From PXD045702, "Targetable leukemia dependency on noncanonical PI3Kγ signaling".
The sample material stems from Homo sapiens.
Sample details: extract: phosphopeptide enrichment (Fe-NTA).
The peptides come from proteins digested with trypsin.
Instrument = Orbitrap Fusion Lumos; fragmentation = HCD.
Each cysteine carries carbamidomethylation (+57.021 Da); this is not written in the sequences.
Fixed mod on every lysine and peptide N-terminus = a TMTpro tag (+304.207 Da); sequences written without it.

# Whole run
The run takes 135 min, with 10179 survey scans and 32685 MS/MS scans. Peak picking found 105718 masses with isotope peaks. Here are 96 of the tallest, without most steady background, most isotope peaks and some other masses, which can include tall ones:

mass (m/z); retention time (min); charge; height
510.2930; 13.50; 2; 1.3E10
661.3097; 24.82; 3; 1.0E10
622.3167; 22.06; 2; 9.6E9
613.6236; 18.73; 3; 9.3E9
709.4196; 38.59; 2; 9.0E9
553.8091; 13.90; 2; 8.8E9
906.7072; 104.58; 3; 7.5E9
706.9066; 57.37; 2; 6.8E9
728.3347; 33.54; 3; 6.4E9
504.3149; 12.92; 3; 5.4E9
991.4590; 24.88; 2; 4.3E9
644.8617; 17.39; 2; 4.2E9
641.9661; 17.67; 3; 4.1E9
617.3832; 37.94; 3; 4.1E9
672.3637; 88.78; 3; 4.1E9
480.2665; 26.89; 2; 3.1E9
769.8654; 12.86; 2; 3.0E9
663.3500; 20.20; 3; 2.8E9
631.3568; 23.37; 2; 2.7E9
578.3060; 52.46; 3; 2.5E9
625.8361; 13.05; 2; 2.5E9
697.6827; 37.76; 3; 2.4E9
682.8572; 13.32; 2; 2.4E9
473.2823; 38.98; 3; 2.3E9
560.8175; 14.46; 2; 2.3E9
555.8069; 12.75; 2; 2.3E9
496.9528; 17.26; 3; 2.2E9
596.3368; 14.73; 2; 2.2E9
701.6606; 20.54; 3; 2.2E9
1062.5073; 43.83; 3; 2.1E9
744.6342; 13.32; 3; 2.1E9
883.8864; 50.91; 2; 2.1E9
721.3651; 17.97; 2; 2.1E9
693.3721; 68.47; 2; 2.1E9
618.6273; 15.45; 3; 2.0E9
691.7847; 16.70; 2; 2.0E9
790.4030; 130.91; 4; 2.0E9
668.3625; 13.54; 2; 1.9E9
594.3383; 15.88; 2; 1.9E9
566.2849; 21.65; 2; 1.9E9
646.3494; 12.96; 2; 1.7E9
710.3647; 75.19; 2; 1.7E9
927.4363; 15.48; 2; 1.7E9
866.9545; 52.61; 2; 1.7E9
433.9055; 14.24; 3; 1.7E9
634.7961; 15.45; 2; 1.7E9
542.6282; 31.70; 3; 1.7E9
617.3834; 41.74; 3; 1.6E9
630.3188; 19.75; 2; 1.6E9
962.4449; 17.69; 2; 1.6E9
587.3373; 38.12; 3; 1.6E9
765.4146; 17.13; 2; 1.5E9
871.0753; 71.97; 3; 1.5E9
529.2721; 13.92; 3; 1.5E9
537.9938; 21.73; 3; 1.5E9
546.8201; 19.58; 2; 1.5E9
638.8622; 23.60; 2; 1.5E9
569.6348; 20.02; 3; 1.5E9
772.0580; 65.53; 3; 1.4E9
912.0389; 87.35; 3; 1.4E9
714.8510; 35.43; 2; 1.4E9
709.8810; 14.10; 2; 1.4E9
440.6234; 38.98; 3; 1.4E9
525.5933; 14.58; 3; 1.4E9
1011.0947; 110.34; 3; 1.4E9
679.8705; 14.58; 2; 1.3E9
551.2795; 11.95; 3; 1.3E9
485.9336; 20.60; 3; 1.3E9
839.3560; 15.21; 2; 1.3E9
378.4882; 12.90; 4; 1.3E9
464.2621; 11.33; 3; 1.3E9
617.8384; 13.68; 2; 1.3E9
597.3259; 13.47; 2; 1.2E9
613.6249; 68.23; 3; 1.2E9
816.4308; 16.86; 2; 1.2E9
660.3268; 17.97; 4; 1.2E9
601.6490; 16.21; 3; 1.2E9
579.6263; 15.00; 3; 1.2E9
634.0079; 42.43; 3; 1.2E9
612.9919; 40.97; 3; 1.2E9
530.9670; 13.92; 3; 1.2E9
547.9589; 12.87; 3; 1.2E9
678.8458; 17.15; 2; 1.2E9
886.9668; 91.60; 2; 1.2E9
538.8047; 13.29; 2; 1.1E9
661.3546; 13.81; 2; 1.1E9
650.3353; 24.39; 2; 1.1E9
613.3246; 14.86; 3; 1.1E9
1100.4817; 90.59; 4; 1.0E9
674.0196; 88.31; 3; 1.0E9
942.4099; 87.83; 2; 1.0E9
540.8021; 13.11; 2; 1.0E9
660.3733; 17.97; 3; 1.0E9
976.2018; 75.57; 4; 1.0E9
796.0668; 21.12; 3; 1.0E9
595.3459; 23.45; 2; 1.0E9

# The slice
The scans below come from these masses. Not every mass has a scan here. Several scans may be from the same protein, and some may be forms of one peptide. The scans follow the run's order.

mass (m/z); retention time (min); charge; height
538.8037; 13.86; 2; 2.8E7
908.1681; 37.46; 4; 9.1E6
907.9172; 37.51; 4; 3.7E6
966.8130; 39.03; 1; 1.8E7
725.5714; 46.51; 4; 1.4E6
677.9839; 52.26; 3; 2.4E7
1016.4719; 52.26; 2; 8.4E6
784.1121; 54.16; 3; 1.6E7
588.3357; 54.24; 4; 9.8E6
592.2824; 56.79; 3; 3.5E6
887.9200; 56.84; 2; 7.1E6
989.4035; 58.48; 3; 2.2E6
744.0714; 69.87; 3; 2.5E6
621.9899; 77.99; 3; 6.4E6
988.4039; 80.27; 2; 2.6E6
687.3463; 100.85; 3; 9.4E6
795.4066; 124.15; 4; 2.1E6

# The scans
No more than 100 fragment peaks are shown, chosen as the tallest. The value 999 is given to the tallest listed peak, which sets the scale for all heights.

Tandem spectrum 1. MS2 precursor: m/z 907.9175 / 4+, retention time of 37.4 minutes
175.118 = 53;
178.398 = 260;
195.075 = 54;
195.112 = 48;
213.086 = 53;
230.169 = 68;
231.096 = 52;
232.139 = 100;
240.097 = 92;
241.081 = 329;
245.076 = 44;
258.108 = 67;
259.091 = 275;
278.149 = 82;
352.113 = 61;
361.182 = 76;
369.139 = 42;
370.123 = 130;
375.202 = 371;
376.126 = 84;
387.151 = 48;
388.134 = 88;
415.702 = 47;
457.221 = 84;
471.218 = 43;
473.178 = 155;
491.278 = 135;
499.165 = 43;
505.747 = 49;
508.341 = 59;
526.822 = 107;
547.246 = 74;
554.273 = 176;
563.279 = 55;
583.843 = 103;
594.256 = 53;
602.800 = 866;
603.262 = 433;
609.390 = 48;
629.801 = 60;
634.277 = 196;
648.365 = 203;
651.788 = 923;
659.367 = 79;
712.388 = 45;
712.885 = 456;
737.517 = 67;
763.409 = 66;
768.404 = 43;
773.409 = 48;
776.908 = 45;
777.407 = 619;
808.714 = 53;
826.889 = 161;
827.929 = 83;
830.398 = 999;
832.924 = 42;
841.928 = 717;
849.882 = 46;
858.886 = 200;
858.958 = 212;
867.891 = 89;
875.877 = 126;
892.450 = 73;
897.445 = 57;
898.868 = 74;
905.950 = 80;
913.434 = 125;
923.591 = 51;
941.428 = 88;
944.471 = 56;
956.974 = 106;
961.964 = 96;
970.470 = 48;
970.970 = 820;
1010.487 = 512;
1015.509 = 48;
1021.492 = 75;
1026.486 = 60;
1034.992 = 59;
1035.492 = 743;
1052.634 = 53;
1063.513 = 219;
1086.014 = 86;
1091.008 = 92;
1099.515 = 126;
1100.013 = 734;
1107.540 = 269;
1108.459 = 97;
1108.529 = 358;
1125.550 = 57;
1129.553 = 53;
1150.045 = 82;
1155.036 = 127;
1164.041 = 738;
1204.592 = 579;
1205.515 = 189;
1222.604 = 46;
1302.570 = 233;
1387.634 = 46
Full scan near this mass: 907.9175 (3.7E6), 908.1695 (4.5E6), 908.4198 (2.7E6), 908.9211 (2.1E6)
Peaks accounted for:
mz,ion
830.40,y8
651.79,y12^2+
602.80,y12-98^2+
970.97,b10^2+
1035.49,b11^2+
1164.04,b13^2+
1100.01,b12^2+
841.93,b8^2+
777.41,b7^2+
1204.59,y12-98
1010.49,y10-98
712.89,b6^2+
603.26,y11^2+
241.08,int EE-18
259.09,int EE
1107.54,y11-98
1302.57,y12
648.37,b5^2+
634.28,y6
1205.52,y11
554.27,y11-98^2+
473.18,int PPPT[Phospho]
370.12,int EEE-18
1155.04,b13-18^2+
913.43,y9-98
526.82,b3^2+
583.84,b4^2+
232.14,y2
1108.46,y10
961.96,b10-18^2+
240.10,int EQ-18
1091.01,b12-18^2+
388.13,int EEE
376.13,int PPT[Phospho]
457.22,y9-98^2+
361.18,y3
547.25,y5
737.52,b1
258.11,int EQ
1026.49,b11-18^2+
897.45,b9-18^2+
175.12,y1
594.26,y11-18^2+
1052.63,b3
231.10,int EE-28
923.59,b2
505.75,y10-98^2+
387.15,int EEQ
195.11,int PP
415.70,y8^2+
768.40,b7-18^2+
369.14,int EEQ-18
832.92,b8-18^2+
Peptide matches:
1. KWENEEEEEEEEQPPPT[Phospho]PVSGEEGR: 99%
From: Voltage-gated hydrogen channel 1 (HVCN1, Q96D96)

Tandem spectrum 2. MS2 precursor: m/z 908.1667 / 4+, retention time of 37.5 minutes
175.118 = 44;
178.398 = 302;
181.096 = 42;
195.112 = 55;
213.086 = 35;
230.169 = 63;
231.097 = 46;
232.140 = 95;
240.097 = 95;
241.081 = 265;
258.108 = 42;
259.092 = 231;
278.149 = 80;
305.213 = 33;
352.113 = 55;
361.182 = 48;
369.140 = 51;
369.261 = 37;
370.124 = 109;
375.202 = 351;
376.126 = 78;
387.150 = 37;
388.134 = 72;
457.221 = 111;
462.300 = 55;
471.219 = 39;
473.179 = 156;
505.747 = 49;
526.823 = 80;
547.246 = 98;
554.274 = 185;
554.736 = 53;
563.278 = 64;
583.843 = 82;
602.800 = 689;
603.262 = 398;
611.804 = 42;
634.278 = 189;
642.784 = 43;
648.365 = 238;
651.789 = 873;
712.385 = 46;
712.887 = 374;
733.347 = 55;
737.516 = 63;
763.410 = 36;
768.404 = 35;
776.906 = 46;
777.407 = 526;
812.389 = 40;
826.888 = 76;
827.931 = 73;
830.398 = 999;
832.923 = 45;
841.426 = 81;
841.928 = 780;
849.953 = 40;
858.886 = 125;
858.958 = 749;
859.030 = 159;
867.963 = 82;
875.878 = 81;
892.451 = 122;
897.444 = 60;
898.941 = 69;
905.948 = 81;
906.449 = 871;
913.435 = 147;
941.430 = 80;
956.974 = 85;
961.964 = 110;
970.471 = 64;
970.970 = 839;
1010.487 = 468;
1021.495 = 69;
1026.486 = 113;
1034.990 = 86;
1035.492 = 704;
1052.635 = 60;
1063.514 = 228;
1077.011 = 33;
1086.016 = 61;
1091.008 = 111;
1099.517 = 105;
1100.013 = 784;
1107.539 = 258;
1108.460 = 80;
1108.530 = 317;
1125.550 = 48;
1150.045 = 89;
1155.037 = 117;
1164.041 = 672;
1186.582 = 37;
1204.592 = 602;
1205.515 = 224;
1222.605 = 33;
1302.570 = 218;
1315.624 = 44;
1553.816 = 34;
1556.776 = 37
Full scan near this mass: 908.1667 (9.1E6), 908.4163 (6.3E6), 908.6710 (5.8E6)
Peaks accounted for:
mz,ion
830.40,y8
651.79,y12^2+
906.45,b9^2+
970.97,b10^2+
1100.01,b12^2+
841.93,b8^2+
1035.49,b11^2+
602.80,y12-98^2+
1164.04,b13^2+
1204.59,y12-98
777.41,b7^2+
1010.49,y10-98
603.26,y11^2+
712.89,b6^2+
241.08,int EE-18
1107.54,y11-98
648.37,b5^2+
259.09,int EE
1205.52,y11
1302.57,y12
634.28,y6
554.27,y11-98^2+
473.18,int PPPT[Phospho]
913.44,y9-98
1155.04,b13-18^2+
1026.49,b11-18^2+
457.22,y9-98^2+
1091.01,b12-18^2+
961.96,b10-18^2+
370.12,int EEE-18
547.25,y5
240.10,int EQ-18
232.14,y2
583.84,b4^2+
526.82,b3^2+
1108.46,y10
376.13,int PPT[Phospho]
388.13,int EEE
737.52,b1
897.44,b9-18^2+
1052.64,b3
733.35,y7
462.30,b2^2+
195.11,int PP
554.74,y10^2+
369.14,int EEQ-18
505.75,y10-98^2+
361.18,y3
231.10,int EE-28
832.92,b8-18^2+
175.12,y1
642.78,y12-18^2+
258.11,int EQ
181.10,y3^2+
812.39,y8-18
369.26,b1^2+
387.15,int EEQ
768.40,b7-18^2+
1553.82,b7
305.21,whole tag
Peptide matches:
1. KWENEEEEEEEEQPPPT[Phospho]PVSGEEGR via the M+1 peak: 99%
From: Voltage-gated hydrogen channel 1 (HVCN1, Q96D96)

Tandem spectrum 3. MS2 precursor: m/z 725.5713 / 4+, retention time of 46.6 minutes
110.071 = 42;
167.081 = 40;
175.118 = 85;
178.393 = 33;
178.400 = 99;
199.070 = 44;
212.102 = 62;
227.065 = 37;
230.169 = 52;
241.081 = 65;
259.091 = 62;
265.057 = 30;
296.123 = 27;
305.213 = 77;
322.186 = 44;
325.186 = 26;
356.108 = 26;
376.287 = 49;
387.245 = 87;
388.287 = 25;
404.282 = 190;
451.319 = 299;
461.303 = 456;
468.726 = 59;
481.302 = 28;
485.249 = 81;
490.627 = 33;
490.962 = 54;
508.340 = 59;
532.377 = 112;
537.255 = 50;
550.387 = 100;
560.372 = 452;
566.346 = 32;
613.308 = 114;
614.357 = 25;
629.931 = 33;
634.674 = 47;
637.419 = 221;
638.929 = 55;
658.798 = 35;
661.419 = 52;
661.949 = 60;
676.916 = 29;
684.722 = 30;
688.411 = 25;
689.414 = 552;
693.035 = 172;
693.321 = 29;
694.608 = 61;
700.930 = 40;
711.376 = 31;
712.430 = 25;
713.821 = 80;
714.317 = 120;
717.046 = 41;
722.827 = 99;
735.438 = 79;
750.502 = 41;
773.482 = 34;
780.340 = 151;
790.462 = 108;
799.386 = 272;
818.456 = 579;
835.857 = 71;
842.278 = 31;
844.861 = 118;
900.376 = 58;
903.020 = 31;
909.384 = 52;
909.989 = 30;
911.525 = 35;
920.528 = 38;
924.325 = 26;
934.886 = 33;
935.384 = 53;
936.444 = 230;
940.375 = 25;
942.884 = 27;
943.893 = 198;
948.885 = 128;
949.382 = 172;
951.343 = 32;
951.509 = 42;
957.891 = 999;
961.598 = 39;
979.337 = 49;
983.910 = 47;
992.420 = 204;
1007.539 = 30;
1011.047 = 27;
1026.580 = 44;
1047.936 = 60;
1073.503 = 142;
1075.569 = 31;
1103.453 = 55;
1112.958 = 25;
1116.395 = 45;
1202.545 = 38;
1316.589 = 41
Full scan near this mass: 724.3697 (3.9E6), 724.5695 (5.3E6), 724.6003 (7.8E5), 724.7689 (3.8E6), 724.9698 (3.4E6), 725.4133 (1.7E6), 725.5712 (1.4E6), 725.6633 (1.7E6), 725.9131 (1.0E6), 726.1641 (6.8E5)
Peaks accounted for:
mz,ion
818.46,b5
689.41,b4
461.30,b2
560.37,b3
799.39,y5
936.44,y6
992.42,y15-98^2+
943.89,y14-98^2+
404.28,b1
780.34,y11^2+
1073.50,y7
714.32,y10-17^2+
844.86,y12^2+
613.31,y4
532.38,a3
790.46,a5
722.83,y10^2+
175.12,y1
485.25,y3
713.82,y10-18^2+
305.21,whole tag
835.86,y12-18^2+
241.08,int EE-18
259.09,int EE
694.61,y15^3+
468.73,y6^2+
900.38,y13-18^2+
661.42,a4
909.38,y13^2+
537.26,y7^2+
376.29,a1
322.19,y2
110.07,H immonium
1316.59,y9
1202.55,y8
658.80,y9^2+
265.06,int PS[Phospho]
Peptide matches:
1. VGVEEPS[Phospho]EEDQNEHHWQYFR: 99%
From: Sodium/hydrogen exchanger 7 (SLC9A7, Q96T83)

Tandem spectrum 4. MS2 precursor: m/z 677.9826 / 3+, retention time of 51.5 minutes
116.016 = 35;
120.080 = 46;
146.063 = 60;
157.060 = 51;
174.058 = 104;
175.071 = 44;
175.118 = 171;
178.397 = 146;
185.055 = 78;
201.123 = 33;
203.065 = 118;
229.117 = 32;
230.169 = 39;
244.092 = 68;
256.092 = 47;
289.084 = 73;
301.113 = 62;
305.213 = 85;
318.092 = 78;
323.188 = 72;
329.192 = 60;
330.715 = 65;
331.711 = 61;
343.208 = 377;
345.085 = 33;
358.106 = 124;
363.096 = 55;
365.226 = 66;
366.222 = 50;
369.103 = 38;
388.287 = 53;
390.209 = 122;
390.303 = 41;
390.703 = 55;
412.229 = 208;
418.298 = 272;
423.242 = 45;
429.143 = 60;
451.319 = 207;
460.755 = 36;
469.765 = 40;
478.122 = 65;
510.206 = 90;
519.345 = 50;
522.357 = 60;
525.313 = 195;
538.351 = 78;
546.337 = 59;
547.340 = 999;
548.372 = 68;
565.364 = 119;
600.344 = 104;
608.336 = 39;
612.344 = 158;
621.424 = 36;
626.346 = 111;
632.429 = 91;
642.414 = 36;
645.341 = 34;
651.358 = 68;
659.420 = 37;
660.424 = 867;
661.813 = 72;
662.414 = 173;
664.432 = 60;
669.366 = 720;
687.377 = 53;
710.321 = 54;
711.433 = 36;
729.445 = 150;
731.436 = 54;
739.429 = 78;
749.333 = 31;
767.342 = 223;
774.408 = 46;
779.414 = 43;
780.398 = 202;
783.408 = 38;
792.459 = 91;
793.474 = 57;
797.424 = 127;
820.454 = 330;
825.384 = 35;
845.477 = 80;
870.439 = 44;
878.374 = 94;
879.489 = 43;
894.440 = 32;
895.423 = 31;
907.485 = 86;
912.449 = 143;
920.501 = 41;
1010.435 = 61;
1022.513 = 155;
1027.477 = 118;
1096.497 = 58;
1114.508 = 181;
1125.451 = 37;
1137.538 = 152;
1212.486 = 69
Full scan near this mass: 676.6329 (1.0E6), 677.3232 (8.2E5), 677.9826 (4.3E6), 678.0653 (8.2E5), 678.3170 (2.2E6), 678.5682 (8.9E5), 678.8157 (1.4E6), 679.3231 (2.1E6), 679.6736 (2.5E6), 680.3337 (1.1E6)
Peaks accounted for:
mz,ion
547.34,b2
660.42,b3
669.37,y7-98
343.21,y3
820.45,b4
418.30,b1
767.34,y7
412.23,y4-98
525.31,y5-98
1114.51,y11-98
175.12,y1
612.34,y6-98
1022.51,b6
1137.54,b7
912.45,y9-98
797.42,y8-98
1027.48,y10-98
203.07,int SD
878.37,y8-17
632.43,a3
792.46,a4
510.21,y4
907.49,b5
305.21,whole tag
185.06,int SD-18
318.09,int SDD
1212.49,y11
244.09,int DQ
478.12,int CSDD
301.11,int DQG
1010.44,y9
363.10,int CSD
710.32,y6
519.35,a2
175.07,int SD-28
879.49,a5
390.30,a1
1125.45,y10
642.41,b3-18
201.12,int SL
345.09,int CSD-18
749.33,y7-18
Peptide matches:
1. LELCSDDQGSLS[Phospho]PAR: 99%
From: Nuclear factor of activated T-cells, cytoplasmic 3 (NFATC3, Q12968)

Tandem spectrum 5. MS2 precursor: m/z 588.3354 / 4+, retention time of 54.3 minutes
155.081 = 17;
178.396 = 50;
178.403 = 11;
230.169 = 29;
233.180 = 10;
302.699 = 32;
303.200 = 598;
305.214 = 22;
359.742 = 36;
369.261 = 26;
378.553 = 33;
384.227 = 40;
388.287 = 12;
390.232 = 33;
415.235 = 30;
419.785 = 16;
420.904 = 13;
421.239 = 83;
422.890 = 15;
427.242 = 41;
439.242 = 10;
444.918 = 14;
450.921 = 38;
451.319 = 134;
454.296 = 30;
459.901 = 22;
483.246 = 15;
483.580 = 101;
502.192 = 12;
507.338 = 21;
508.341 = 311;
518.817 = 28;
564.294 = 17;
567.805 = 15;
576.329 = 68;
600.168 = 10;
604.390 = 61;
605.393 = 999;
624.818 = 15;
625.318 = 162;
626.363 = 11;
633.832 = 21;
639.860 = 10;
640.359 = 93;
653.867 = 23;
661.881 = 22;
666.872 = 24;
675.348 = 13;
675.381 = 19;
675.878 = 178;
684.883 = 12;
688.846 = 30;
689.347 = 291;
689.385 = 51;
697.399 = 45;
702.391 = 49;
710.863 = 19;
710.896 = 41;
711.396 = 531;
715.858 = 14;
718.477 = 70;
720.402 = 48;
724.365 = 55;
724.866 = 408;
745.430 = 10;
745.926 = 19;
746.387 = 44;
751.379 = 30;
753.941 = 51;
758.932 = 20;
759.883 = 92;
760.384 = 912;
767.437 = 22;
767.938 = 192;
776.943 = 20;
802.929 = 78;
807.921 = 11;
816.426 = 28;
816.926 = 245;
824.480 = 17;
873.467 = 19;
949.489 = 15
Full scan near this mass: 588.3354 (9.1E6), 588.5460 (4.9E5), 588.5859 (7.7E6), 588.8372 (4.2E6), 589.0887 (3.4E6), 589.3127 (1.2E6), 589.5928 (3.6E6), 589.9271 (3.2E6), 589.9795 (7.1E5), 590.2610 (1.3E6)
Peaks accounted for:
mz,ion
605.39,y3
760.38,b8^2+
303.20,y3^2+
711.40,b8-98^2+
724.87,b7^2+
508.34,y2
689.35,b6^2+
816.93,b9^2+
767.94,b9-98^2+
675.88,b7-98^2+
625.32,b5^2+
451.32,y1
640.36,b6-98^2+
718.48,y4
576.33,b5-98^2+
359.74,y4^2+
454.30,b3-98^2+
751.38,b8-18^2+
518.82,b4-98^2+
369.26,b1^2+
305.21,whole tag
873.47,b10^2+
155.08,int PG
824.48,b10-98^2+
419.79,b2^2+
567.81,b4^2+
715.86,b7-18^2+
807.92,b9-18^2+
Peptide matches:
1. KTS[Phospho]EDQAAILPGK: 90%
2. KT[Phospho]SEDQAAILPGK: 5%
The site of the modification is ambiguous.
From: Nuclear factor of activated T-cells, cytoplasmic 3 (NFATC3, Q12968)

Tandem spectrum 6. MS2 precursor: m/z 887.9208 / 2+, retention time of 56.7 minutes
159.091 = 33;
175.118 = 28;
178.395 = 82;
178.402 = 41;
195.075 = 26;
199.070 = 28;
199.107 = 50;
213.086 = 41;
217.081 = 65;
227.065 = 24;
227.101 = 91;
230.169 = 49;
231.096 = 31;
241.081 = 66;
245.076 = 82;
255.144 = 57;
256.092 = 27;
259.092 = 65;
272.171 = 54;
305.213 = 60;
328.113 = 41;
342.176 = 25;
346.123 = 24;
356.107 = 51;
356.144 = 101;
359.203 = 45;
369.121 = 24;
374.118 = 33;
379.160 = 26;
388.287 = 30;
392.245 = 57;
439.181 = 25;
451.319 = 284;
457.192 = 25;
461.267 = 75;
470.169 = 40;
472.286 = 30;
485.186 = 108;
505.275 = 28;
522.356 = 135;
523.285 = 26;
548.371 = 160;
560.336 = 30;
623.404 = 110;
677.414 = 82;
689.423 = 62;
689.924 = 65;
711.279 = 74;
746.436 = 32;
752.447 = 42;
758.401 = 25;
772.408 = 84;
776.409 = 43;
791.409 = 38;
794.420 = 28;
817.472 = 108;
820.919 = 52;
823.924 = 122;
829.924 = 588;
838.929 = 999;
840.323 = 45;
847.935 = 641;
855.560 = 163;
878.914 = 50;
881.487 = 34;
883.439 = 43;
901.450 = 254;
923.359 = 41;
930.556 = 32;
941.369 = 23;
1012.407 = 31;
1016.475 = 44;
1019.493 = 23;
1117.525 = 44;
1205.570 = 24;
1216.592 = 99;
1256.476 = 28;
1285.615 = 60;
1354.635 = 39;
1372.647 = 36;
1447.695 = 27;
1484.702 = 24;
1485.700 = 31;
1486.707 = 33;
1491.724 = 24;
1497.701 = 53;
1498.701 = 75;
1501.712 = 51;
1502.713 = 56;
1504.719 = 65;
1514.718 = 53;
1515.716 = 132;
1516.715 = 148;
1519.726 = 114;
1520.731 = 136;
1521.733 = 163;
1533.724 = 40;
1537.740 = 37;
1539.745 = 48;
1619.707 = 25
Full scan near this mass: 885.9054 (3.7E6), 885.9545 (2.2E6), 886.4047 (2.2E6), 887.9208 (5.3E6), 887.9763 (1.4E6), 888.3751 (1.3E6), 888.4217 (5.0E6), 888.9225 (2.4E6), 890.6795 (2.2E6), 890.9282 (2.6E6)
Peaks accounted for:
mz,ion
838.93,prec-98^2+
901.45,y7
1216.59,y10
772.41,y6
461.27,b2-98
305.21,whole tag
1285.62,y11-98
255.14,y2-17
392.25,b1
272.17,y2
878.91,prec-18^2+
359.20,y3
1117.53,y9
1016.48,y8
776.41,b5-98
883.44,y7-18
328.11,int TDE-18
159.09,W immonium
472.29,y4
560.34,b3-98
175.12,y1
342.18,y3-17
1205.57,b8-98
346.12,int TDE
1019.49,b7-98
Peptide matches:
1. SS[Phospho]VTDENWLSPR: 98%
From: Nuclear factor of activated T-cells, cytoplasmic 3 (NFATC3, Q12968)

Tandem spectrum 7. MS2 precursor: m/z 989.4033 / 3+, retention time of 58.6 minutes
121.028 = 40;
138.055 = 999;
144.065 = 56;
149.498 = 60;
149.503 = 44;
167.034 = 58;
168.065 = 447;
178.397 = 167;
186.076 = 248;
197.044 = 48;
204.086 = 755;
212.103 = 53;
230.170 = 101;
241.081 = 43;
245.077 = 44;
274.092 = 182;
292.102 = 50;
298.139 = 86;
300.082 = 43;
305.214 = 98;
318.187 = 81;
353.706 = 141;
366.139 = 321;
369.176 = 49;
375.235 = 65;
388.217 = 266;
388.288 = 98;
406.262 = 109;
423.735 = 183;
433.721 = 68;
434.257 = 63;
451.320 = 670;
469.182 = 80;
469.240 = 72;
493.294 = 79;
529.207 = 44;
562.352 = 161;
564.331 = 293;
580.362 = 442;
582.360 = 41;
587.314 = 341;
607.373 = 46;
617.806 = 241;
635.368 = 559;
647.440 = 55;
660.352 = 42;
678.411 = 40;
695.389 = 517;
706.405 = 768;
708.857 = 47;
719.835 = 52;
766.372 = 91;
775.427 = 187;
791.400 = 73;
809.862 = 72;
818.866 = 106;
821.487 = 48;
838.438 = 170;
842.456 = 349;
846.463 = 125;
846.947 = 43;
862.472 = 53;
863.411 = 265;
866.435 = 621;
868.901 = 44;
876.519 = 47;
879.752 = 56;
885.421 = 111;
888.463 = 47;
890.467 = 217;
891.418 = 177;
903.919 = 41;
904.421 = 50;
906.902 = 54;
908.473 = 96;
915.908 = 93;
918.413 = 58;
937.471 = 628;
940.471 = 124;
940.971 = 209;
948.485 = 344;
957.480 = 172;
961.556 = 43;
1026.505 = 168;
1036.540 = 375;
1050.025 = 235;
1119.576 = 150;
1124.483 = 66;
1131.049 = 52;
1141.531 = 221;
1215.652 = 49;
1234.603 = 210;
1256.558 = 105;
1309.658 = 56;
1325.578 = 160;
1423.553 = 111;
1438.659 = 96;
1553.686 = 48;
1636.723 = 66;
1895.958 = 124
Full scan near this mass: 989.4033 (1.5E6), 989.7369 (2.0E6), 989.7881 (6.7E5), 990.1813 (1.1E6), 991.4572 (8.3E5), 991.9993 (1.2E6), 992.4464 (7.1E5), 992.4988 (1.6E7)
Peaks accounted for:
mz,ion
706.41,b5
451.32,y1
937.47,b7
866.44,b6
635.37,b4
695.39,y3
580.36,y2
1036.54,b8
842.46,y4
564.33,b3
1141.53,y7-98
1234.60,b10-98
957.48,y5
838.44,a6
1026.51,y6-98
562.35,y2-18
1119.58,b9-98
1423.55,y9-98
406.26,b1
1256.56,y8-98
305.21,whole tag
493.29,b2
1124.48,y6
607.37,a4
245.08,int DE
678.41,a5
Peptide matches:
1. TSAAACAVT[Phospho]DLS[Phospho]DDS[Phospho]DFDEK: 98%
From: Something about silencing protein 10 (UTP3, Q9NQZ2)

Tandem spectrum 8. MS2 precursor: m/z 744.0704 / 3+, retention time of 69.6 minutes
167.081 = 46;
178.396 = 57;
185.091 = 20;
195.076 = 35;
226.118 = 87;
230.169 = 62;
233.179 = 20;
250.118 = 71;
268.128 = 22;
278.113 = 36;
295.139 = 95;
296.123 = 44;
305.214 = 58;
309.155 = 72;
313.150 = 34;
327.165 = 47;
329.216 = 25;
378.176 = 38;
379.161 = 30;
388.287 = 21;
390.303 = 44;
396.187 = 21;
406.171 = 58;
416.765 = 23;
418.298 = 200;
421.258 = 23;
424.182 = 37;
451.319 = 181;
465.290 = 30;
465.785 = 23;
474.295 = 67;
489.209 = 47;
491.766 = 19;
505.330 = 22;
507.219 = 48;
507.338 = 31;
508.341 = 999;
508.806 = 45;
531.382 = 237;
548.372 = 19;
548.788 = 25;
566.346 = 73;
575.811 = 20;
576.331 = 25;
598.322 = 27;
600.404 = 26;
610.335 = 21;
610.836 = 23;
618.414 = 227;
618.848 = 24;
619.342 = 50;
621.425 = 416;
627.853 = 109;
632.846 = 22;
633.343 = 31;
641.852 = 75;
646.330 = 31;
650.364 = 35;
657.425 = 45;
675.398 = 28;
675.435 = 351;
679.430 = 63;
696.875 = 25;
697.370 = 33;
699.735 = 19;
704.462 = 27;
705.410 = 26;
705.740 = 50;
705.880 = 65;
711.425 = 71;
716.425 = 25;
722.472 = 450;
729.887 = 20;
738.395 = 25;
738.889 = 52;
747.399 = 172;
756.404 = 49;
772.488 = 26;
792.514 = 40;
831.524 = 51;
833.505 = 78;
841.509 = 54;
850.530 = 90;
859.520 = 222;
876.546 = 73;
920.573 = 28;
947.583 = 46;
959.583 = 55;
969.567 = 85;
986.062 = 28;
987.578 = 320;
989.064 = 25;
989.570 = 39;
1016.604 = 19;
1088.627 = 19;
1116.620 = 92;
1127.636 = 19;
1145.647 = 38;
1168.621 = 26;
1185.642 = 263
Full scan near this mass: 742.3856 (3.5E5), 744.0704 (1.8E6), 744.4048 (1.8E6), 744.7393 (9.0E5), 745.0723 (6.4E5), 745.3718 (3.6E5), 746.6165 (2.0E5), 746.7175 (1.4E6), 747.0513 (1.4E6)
Peaks accounted for:
mz,ion
508.34,y2
722.47,y4
621.43,y3
675.44,b4
987.58,b7
1185.64,b9-98
531.38,b2
618.41,b3
859.52,b6
418.30,b1
451.32,y1
295.14,int PSQ-18
1116.62,b8
850.53,y5
226.12,int PQ
969.57,b7-18
833.51,y5-17
309.16,int PQT-18
474.30,y6^2+
305.21,whole tag
959.58,a7
841.51,b6-18
831.52,a6
327.17,int PQT
167.08,int PS-18
947.58,y6
508.81,y7-98^2+
657.43,b4-18
390.30,a1
1145.65,y8-98
313.15,int PSQ
465.29,y6-18^2+
704.46,y4-18
600.40,b3-18
772.49,b5
548.79,y7-18^2+
738.40,prec-17^3+
416.77,y5-18^2+
465.79,y6-17^2+
185.09,int PS
1088.63,a8
1016.60,y7-98
Peptide matches:
1. LLSGPSQES[Phospho]PQTLGK: 99%
From: DNA-binding protein REPIN1 (REPIN1, Q9BWE0)

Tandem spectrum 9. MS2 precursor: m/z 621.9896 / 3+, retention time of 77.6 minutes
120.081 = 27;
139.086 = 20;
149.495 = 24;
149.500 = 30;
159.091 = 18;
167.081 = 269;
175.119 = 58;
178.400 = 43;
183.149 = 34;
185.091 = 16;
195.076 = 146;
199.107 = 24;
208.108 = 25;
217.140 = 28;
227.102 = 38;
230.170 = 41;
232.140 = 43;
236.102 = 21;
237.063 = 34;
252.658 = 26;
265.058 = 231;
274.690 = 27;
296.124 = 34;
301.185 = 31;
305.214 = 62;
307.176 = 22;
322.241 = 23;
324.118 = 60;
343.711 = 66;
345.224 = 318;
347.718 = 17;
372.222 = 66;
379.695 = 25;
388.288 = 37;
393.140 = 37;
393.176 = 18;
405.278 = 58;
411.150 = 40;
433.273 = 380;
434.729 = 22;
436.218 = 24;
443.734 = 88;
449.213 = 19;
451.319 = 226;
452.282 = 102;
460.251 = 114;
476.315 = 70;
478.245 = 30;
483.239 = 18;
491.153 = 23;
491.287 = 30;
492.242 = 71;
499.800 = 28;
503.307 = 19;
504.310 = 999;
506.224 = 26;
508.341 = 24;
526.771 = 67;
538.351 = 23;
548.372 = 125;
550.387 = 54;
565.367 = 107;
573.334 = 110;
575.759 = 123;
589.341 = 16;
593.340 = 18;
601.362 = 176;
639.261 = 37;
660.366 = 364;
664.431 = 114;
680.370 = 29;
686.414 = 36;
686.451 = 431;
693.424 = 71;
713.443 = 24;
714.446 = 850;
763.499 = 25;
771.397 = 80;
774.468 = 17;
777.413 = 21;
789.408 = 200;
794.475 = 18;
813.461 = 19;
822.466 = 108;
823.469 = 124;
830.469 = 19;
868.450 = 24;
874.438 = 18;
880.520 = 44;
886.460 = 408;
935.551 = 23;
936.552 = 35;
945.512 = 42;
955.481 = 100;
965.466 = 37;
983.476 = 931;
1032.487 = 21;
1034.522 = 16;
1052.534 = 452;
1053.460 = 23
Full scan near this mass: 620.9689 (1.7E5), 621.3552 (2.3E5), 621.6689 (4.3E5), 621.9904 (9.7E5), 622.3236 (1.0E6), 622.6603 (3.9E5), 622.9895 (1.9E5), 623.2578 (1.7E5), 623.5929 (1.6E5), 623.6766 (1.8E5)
Peaks accounted for:
mz,ion
504.31,b2
714.45,b4
1052.53,y10-98
686.45,a4
886.46,y8
433.27,b1
660.37,y6
345.22,y3
265.06,int PS[Phospho]
789.41,y7
601.36,b3
575.76,y10^2+
460.25,y4
573.33,y5
955.48,y9-98
443.73,y8^2+
771.40,y7-18
476.32,a2
526.77,y10-98^2+
305.21,whole tag
175.12,y1
405.28,a1
880.52,b6-98
232.14,y2
227.10,int PE
237.06,int PS[Phospho]-28
478.25,y9-98^2+
199.11,int PE-28
868.45,y8-18
1053.46,y9
491.15,int PS[Phospho]PE
434.73,y8-18^2+
794.48,b5-17
Peptide matches:
1. QAPLPS[Phospho]PESLDLGR: 99%
From: Nuclear factor of activated T-cells, cytoplasmic 3 (NFATC3, Q12968)

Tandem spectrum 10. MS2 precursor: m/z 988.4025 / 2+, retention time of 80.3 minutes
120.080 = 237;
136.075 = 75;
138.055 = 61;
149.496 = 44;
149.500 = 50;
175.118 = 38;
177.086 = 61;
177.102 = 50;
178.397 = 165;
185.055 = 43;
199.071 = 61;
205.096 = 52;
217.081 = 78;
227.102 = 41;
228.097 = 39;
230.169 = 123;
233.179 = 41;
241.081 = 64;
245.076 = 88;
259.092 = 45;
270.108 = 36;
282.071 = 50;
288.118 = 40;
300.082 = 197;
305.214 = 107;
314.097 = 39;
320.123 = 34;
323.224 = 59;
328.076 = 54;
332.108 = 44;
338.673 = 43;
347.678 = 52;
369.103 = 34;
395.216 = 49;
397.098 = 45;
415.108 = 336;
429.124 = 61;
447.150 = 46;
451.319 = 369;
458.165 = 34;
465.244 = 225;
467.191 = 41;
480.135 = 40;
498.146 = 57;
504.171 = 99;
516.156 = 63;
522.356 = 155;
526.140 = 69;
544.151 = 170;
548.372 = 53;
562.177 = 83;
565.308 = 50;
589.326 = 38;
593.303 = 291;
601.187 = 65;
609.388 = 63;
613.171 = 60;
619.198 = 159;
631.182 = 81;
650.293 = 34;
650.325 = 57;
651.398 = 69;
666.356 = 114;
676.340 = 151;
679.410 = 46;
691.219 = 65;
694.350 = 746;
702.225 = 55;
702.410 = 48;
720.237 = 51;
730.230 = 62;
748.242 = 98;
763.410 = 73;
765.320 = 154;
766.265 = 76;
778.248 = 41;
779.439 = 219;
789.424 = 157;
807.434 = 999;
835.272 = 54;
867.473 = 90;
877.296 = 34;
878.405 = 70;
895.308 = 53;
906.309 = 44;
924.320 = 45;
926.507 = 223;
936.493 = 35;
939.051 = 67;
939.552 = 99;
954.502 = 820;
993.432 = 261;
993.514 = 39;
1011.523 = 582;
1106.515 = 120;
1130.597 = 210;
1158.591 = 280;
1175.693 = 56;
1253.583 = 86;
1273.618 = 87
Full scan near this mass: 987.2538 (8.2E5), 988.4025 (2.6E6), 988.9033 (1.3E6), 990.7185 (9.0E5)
Peaks accounted for:
mz,ion
807.43,b4
954.50,b5
694.35,b3
1011.52,b6
593.30,b2
1158.59,b7
120.08,F immonium
465.24,b1
926.51,a5
779.44,a4
1130.60,a7
789.42,b4-18
676.34,b3-18
666.36,a3
305.21,whole tag
245.08,int DE
1273.62,b8
217.08,int ES
199.07,int ES-18
177.09,y2
205.10,int FG
720.24,y7-98
565.31,a2
177.10,int FG-28
924.32,y9-98
332.11,int DES
467.19,int FGFD
288.12,y3-18
314.10,int DES-18
993.51,b6-18
936.49,b5-18
320.12,int GFD
Peptide matches:
1. CQTLFGFDS[Phospho]DDESA: 90%
2. CQTLFGFDSDDES[Phospho]A: 5%
The site of the modification is ambiguous.
From: Zinc finger protein 654 (ZNF654, Q8IZM8)

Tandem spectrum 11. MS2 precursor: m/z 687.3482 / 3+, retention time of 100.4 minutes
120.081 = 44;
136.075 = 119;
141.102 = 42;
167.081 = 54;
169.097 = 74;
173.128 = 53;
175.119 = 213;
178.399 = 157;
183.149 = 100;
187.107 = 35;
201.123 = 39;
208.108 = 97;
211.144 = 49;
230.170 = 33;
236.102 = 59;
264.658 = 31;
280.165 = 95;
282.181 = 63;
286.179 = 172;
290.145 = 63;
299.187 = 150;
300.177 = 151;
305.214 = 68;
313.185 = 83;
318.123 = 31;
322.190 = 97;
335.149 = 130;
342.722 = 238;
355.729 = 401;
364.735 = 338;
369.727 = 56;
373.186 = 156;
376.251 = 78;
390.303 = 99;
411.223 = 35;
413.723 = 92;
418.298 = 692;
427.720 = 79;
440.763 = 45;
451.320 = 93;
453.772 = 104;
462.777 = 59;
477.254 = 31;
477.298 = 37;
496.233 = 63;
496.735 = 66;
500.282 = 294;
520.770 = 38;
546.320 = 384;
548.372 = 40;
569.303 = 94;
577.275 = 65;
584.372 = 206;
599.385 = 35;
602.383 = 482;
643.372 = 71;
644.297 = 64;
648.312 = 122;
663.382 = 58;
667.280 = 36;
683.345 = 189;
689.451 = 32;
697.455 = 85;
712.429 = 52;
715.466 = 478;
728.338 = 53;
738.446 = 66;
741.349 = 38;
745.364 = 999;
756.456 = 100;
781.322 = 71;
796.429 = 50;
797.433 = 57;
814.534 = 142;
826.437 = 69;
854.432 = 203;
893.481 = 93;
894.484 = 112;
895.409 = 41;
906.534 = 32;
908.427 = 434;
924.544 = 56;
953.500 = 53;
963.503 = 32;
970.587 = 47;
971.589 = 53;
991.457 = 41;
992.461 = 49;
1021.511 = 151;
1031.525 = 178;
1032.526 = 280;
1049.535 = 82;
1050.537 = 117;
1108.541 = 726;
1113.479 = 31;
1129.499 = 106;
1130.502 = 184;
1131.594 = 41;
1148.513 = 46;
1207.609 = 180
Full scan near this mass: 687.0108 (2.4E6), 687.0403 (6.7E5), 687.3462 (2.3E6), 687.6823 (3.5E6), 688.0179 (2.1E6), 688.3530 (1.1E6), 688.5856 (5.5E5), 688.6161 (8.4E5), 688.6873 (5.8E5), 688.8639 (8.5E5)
Peaks accounted for: nothing assigned
Peptide matches: unidentified

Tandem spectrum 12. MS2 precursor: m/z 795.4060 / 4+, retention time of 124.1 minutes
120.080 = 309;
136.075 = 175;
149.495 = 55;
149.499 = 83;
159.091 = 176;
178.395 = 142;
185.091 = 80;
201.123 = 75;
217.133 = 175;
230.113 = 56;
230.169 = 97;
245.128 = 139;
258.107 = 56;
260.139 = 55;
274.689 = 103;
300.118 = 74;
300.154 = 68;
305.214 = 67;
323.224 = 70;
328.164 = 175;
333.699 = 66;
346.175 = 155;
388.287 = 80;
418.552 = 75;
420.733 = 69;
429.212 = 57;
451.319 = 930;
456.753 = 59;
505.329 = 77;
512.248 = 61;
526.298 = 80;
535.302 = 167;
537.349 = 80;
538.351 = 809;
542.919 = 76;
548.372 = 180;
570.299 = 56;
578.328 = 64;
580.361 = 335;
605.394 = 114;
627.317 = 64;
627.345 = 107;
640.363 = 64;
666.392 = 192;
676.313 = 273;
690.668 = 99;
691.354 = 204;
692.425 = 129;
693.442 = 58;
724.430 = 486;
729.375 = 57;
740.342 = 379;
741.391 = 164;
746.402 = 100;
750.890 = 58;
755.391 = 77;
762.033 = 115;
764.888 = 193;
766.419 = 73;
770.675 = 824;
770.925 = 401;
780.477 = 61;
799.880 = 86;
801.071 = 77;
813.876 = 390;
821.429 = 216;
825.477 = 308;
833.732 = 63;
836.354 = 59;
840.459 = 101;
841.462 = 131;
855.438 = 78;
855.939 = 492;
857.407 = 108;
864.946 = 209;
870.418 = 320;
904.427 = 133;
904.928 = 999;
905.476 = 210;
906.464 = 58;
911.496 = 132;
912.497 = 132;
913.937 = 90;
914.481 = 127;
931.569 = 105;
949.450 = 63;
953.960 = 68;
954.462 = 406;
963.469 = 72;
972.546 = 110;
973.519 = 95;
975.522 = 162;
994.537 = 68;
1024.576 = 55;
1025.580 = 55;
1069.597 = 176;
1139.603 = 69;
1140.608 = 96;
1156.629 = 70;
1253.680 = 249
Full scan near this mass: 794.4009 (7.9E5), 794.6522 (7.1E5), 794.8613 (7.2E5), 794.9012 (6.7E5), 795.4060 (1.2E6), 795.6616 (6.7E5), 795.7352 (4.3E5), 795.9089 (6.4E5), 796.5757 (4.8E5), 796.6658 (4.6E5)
Peaks accounted for:
mz,ion
904.93,b10-18^2+
451.32,y1
538.35,y2
724.43,y3
954.46,b11-18^2+
813.88,b8^2+
740.34,b7^2+
870.42,b9^2+
120.08,F immonium
825.48,y4
676.31,b6^2+
1253.68,y8
821.43,b9-98^2+
864.95,b10-98^2+
691.35,b7-98^2+
764.89,b8-98^2+
1069.60,y6
159.09,W immonium
328.16,int PFT-18
217.13,int PF-28
535.30,y6^2+
346.18,int PFT
245.13,int PF
841.46,y12-18^2+
914.48,b11-98^2+
972.55,y5
627.35,y8^2+
1140.61,y7-17 13C
913.94,b10^2+
185.09,int PS
526.30,y6-18^2+
201.12,int LS
963.47,b11^2+
1156.63,y7
1139.60,y7-17
305.21,whole tag
429.21,int PSPF
Peptide matches:
1. KDS[Phospho]CGDQFLSVPSPFTWSK: 99%
From: Nuclear factor of activated T-cells, cytoplasmic 3 (NFATC3, Q12968)

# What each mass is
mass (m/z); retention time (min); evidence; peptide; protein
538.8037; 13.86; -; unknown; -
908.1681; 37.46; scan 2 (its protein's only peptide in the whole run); KWENEEEEEEEEQPPPT[Phospho]PVSGEEGR via the M+1 peak; HVCN1 (rests on one peptide)
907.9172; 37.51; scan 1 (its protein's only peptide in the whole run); KWENEEEEEEEEQPPPT[Phospho]PVSGEEGR; HVCN1 (rests on one peptide)
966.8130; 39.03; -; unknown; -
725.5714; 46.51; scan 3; VGVEEPS[Phospho]EEDQNEHHWQYFR; SLC9A7
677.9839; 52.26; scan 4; LELCSDDQGSLS[Phospho]PAR; NFATC3
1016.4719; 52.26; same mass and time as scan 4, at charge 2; LELCSDDQGSLS[Phospho]PAR; NFATC3
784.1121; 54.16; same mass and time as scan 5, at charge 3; KTS[Phospho]EDQAAILPGK (site uncertain); NFATC3
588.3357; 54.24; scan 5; KTS[Phospho]EDQAAILPGK (site uncertain); NFATC3
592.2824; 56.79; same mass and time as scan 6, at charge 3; SS[Phospho]VTDENWLSPR; NFATC3
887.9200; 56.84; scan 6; SS[Phospho]VTDENWLSPR; NFATC3
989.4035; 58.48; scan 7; TSAAACAVT[Phospho]DLS[Phospho]DDS[Phospho]DFDEK; UTP3
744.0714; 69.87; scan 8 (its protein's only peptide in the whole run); LLSGPSQES[Phospho]PQTLGK; REPIN1 (rests on one peptide)
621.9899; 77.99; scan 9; QAPLPS[Phospho]PESLDLGR; NFATC3
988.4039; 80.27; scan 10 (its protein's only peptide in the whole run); CQTLFGFDS[Phospho]DDESA (site uncertain); ZNF654 (rests on one peptide)
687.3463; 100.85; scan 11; unknown; -
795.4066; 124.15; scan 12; KDS[Phospho]CGDQFLSVPSPFTWSK; NFATC3

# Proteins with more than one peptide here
- Scans 4, 5, 6, 9 and 12: 5 peptides of Nuclear factor of activated T-cells, cytoplasmic 3 (NFATC3, Q12968). These scans cover residues 247-258, 342-369, 385-403 and 1058-1071 of its 1075 residues.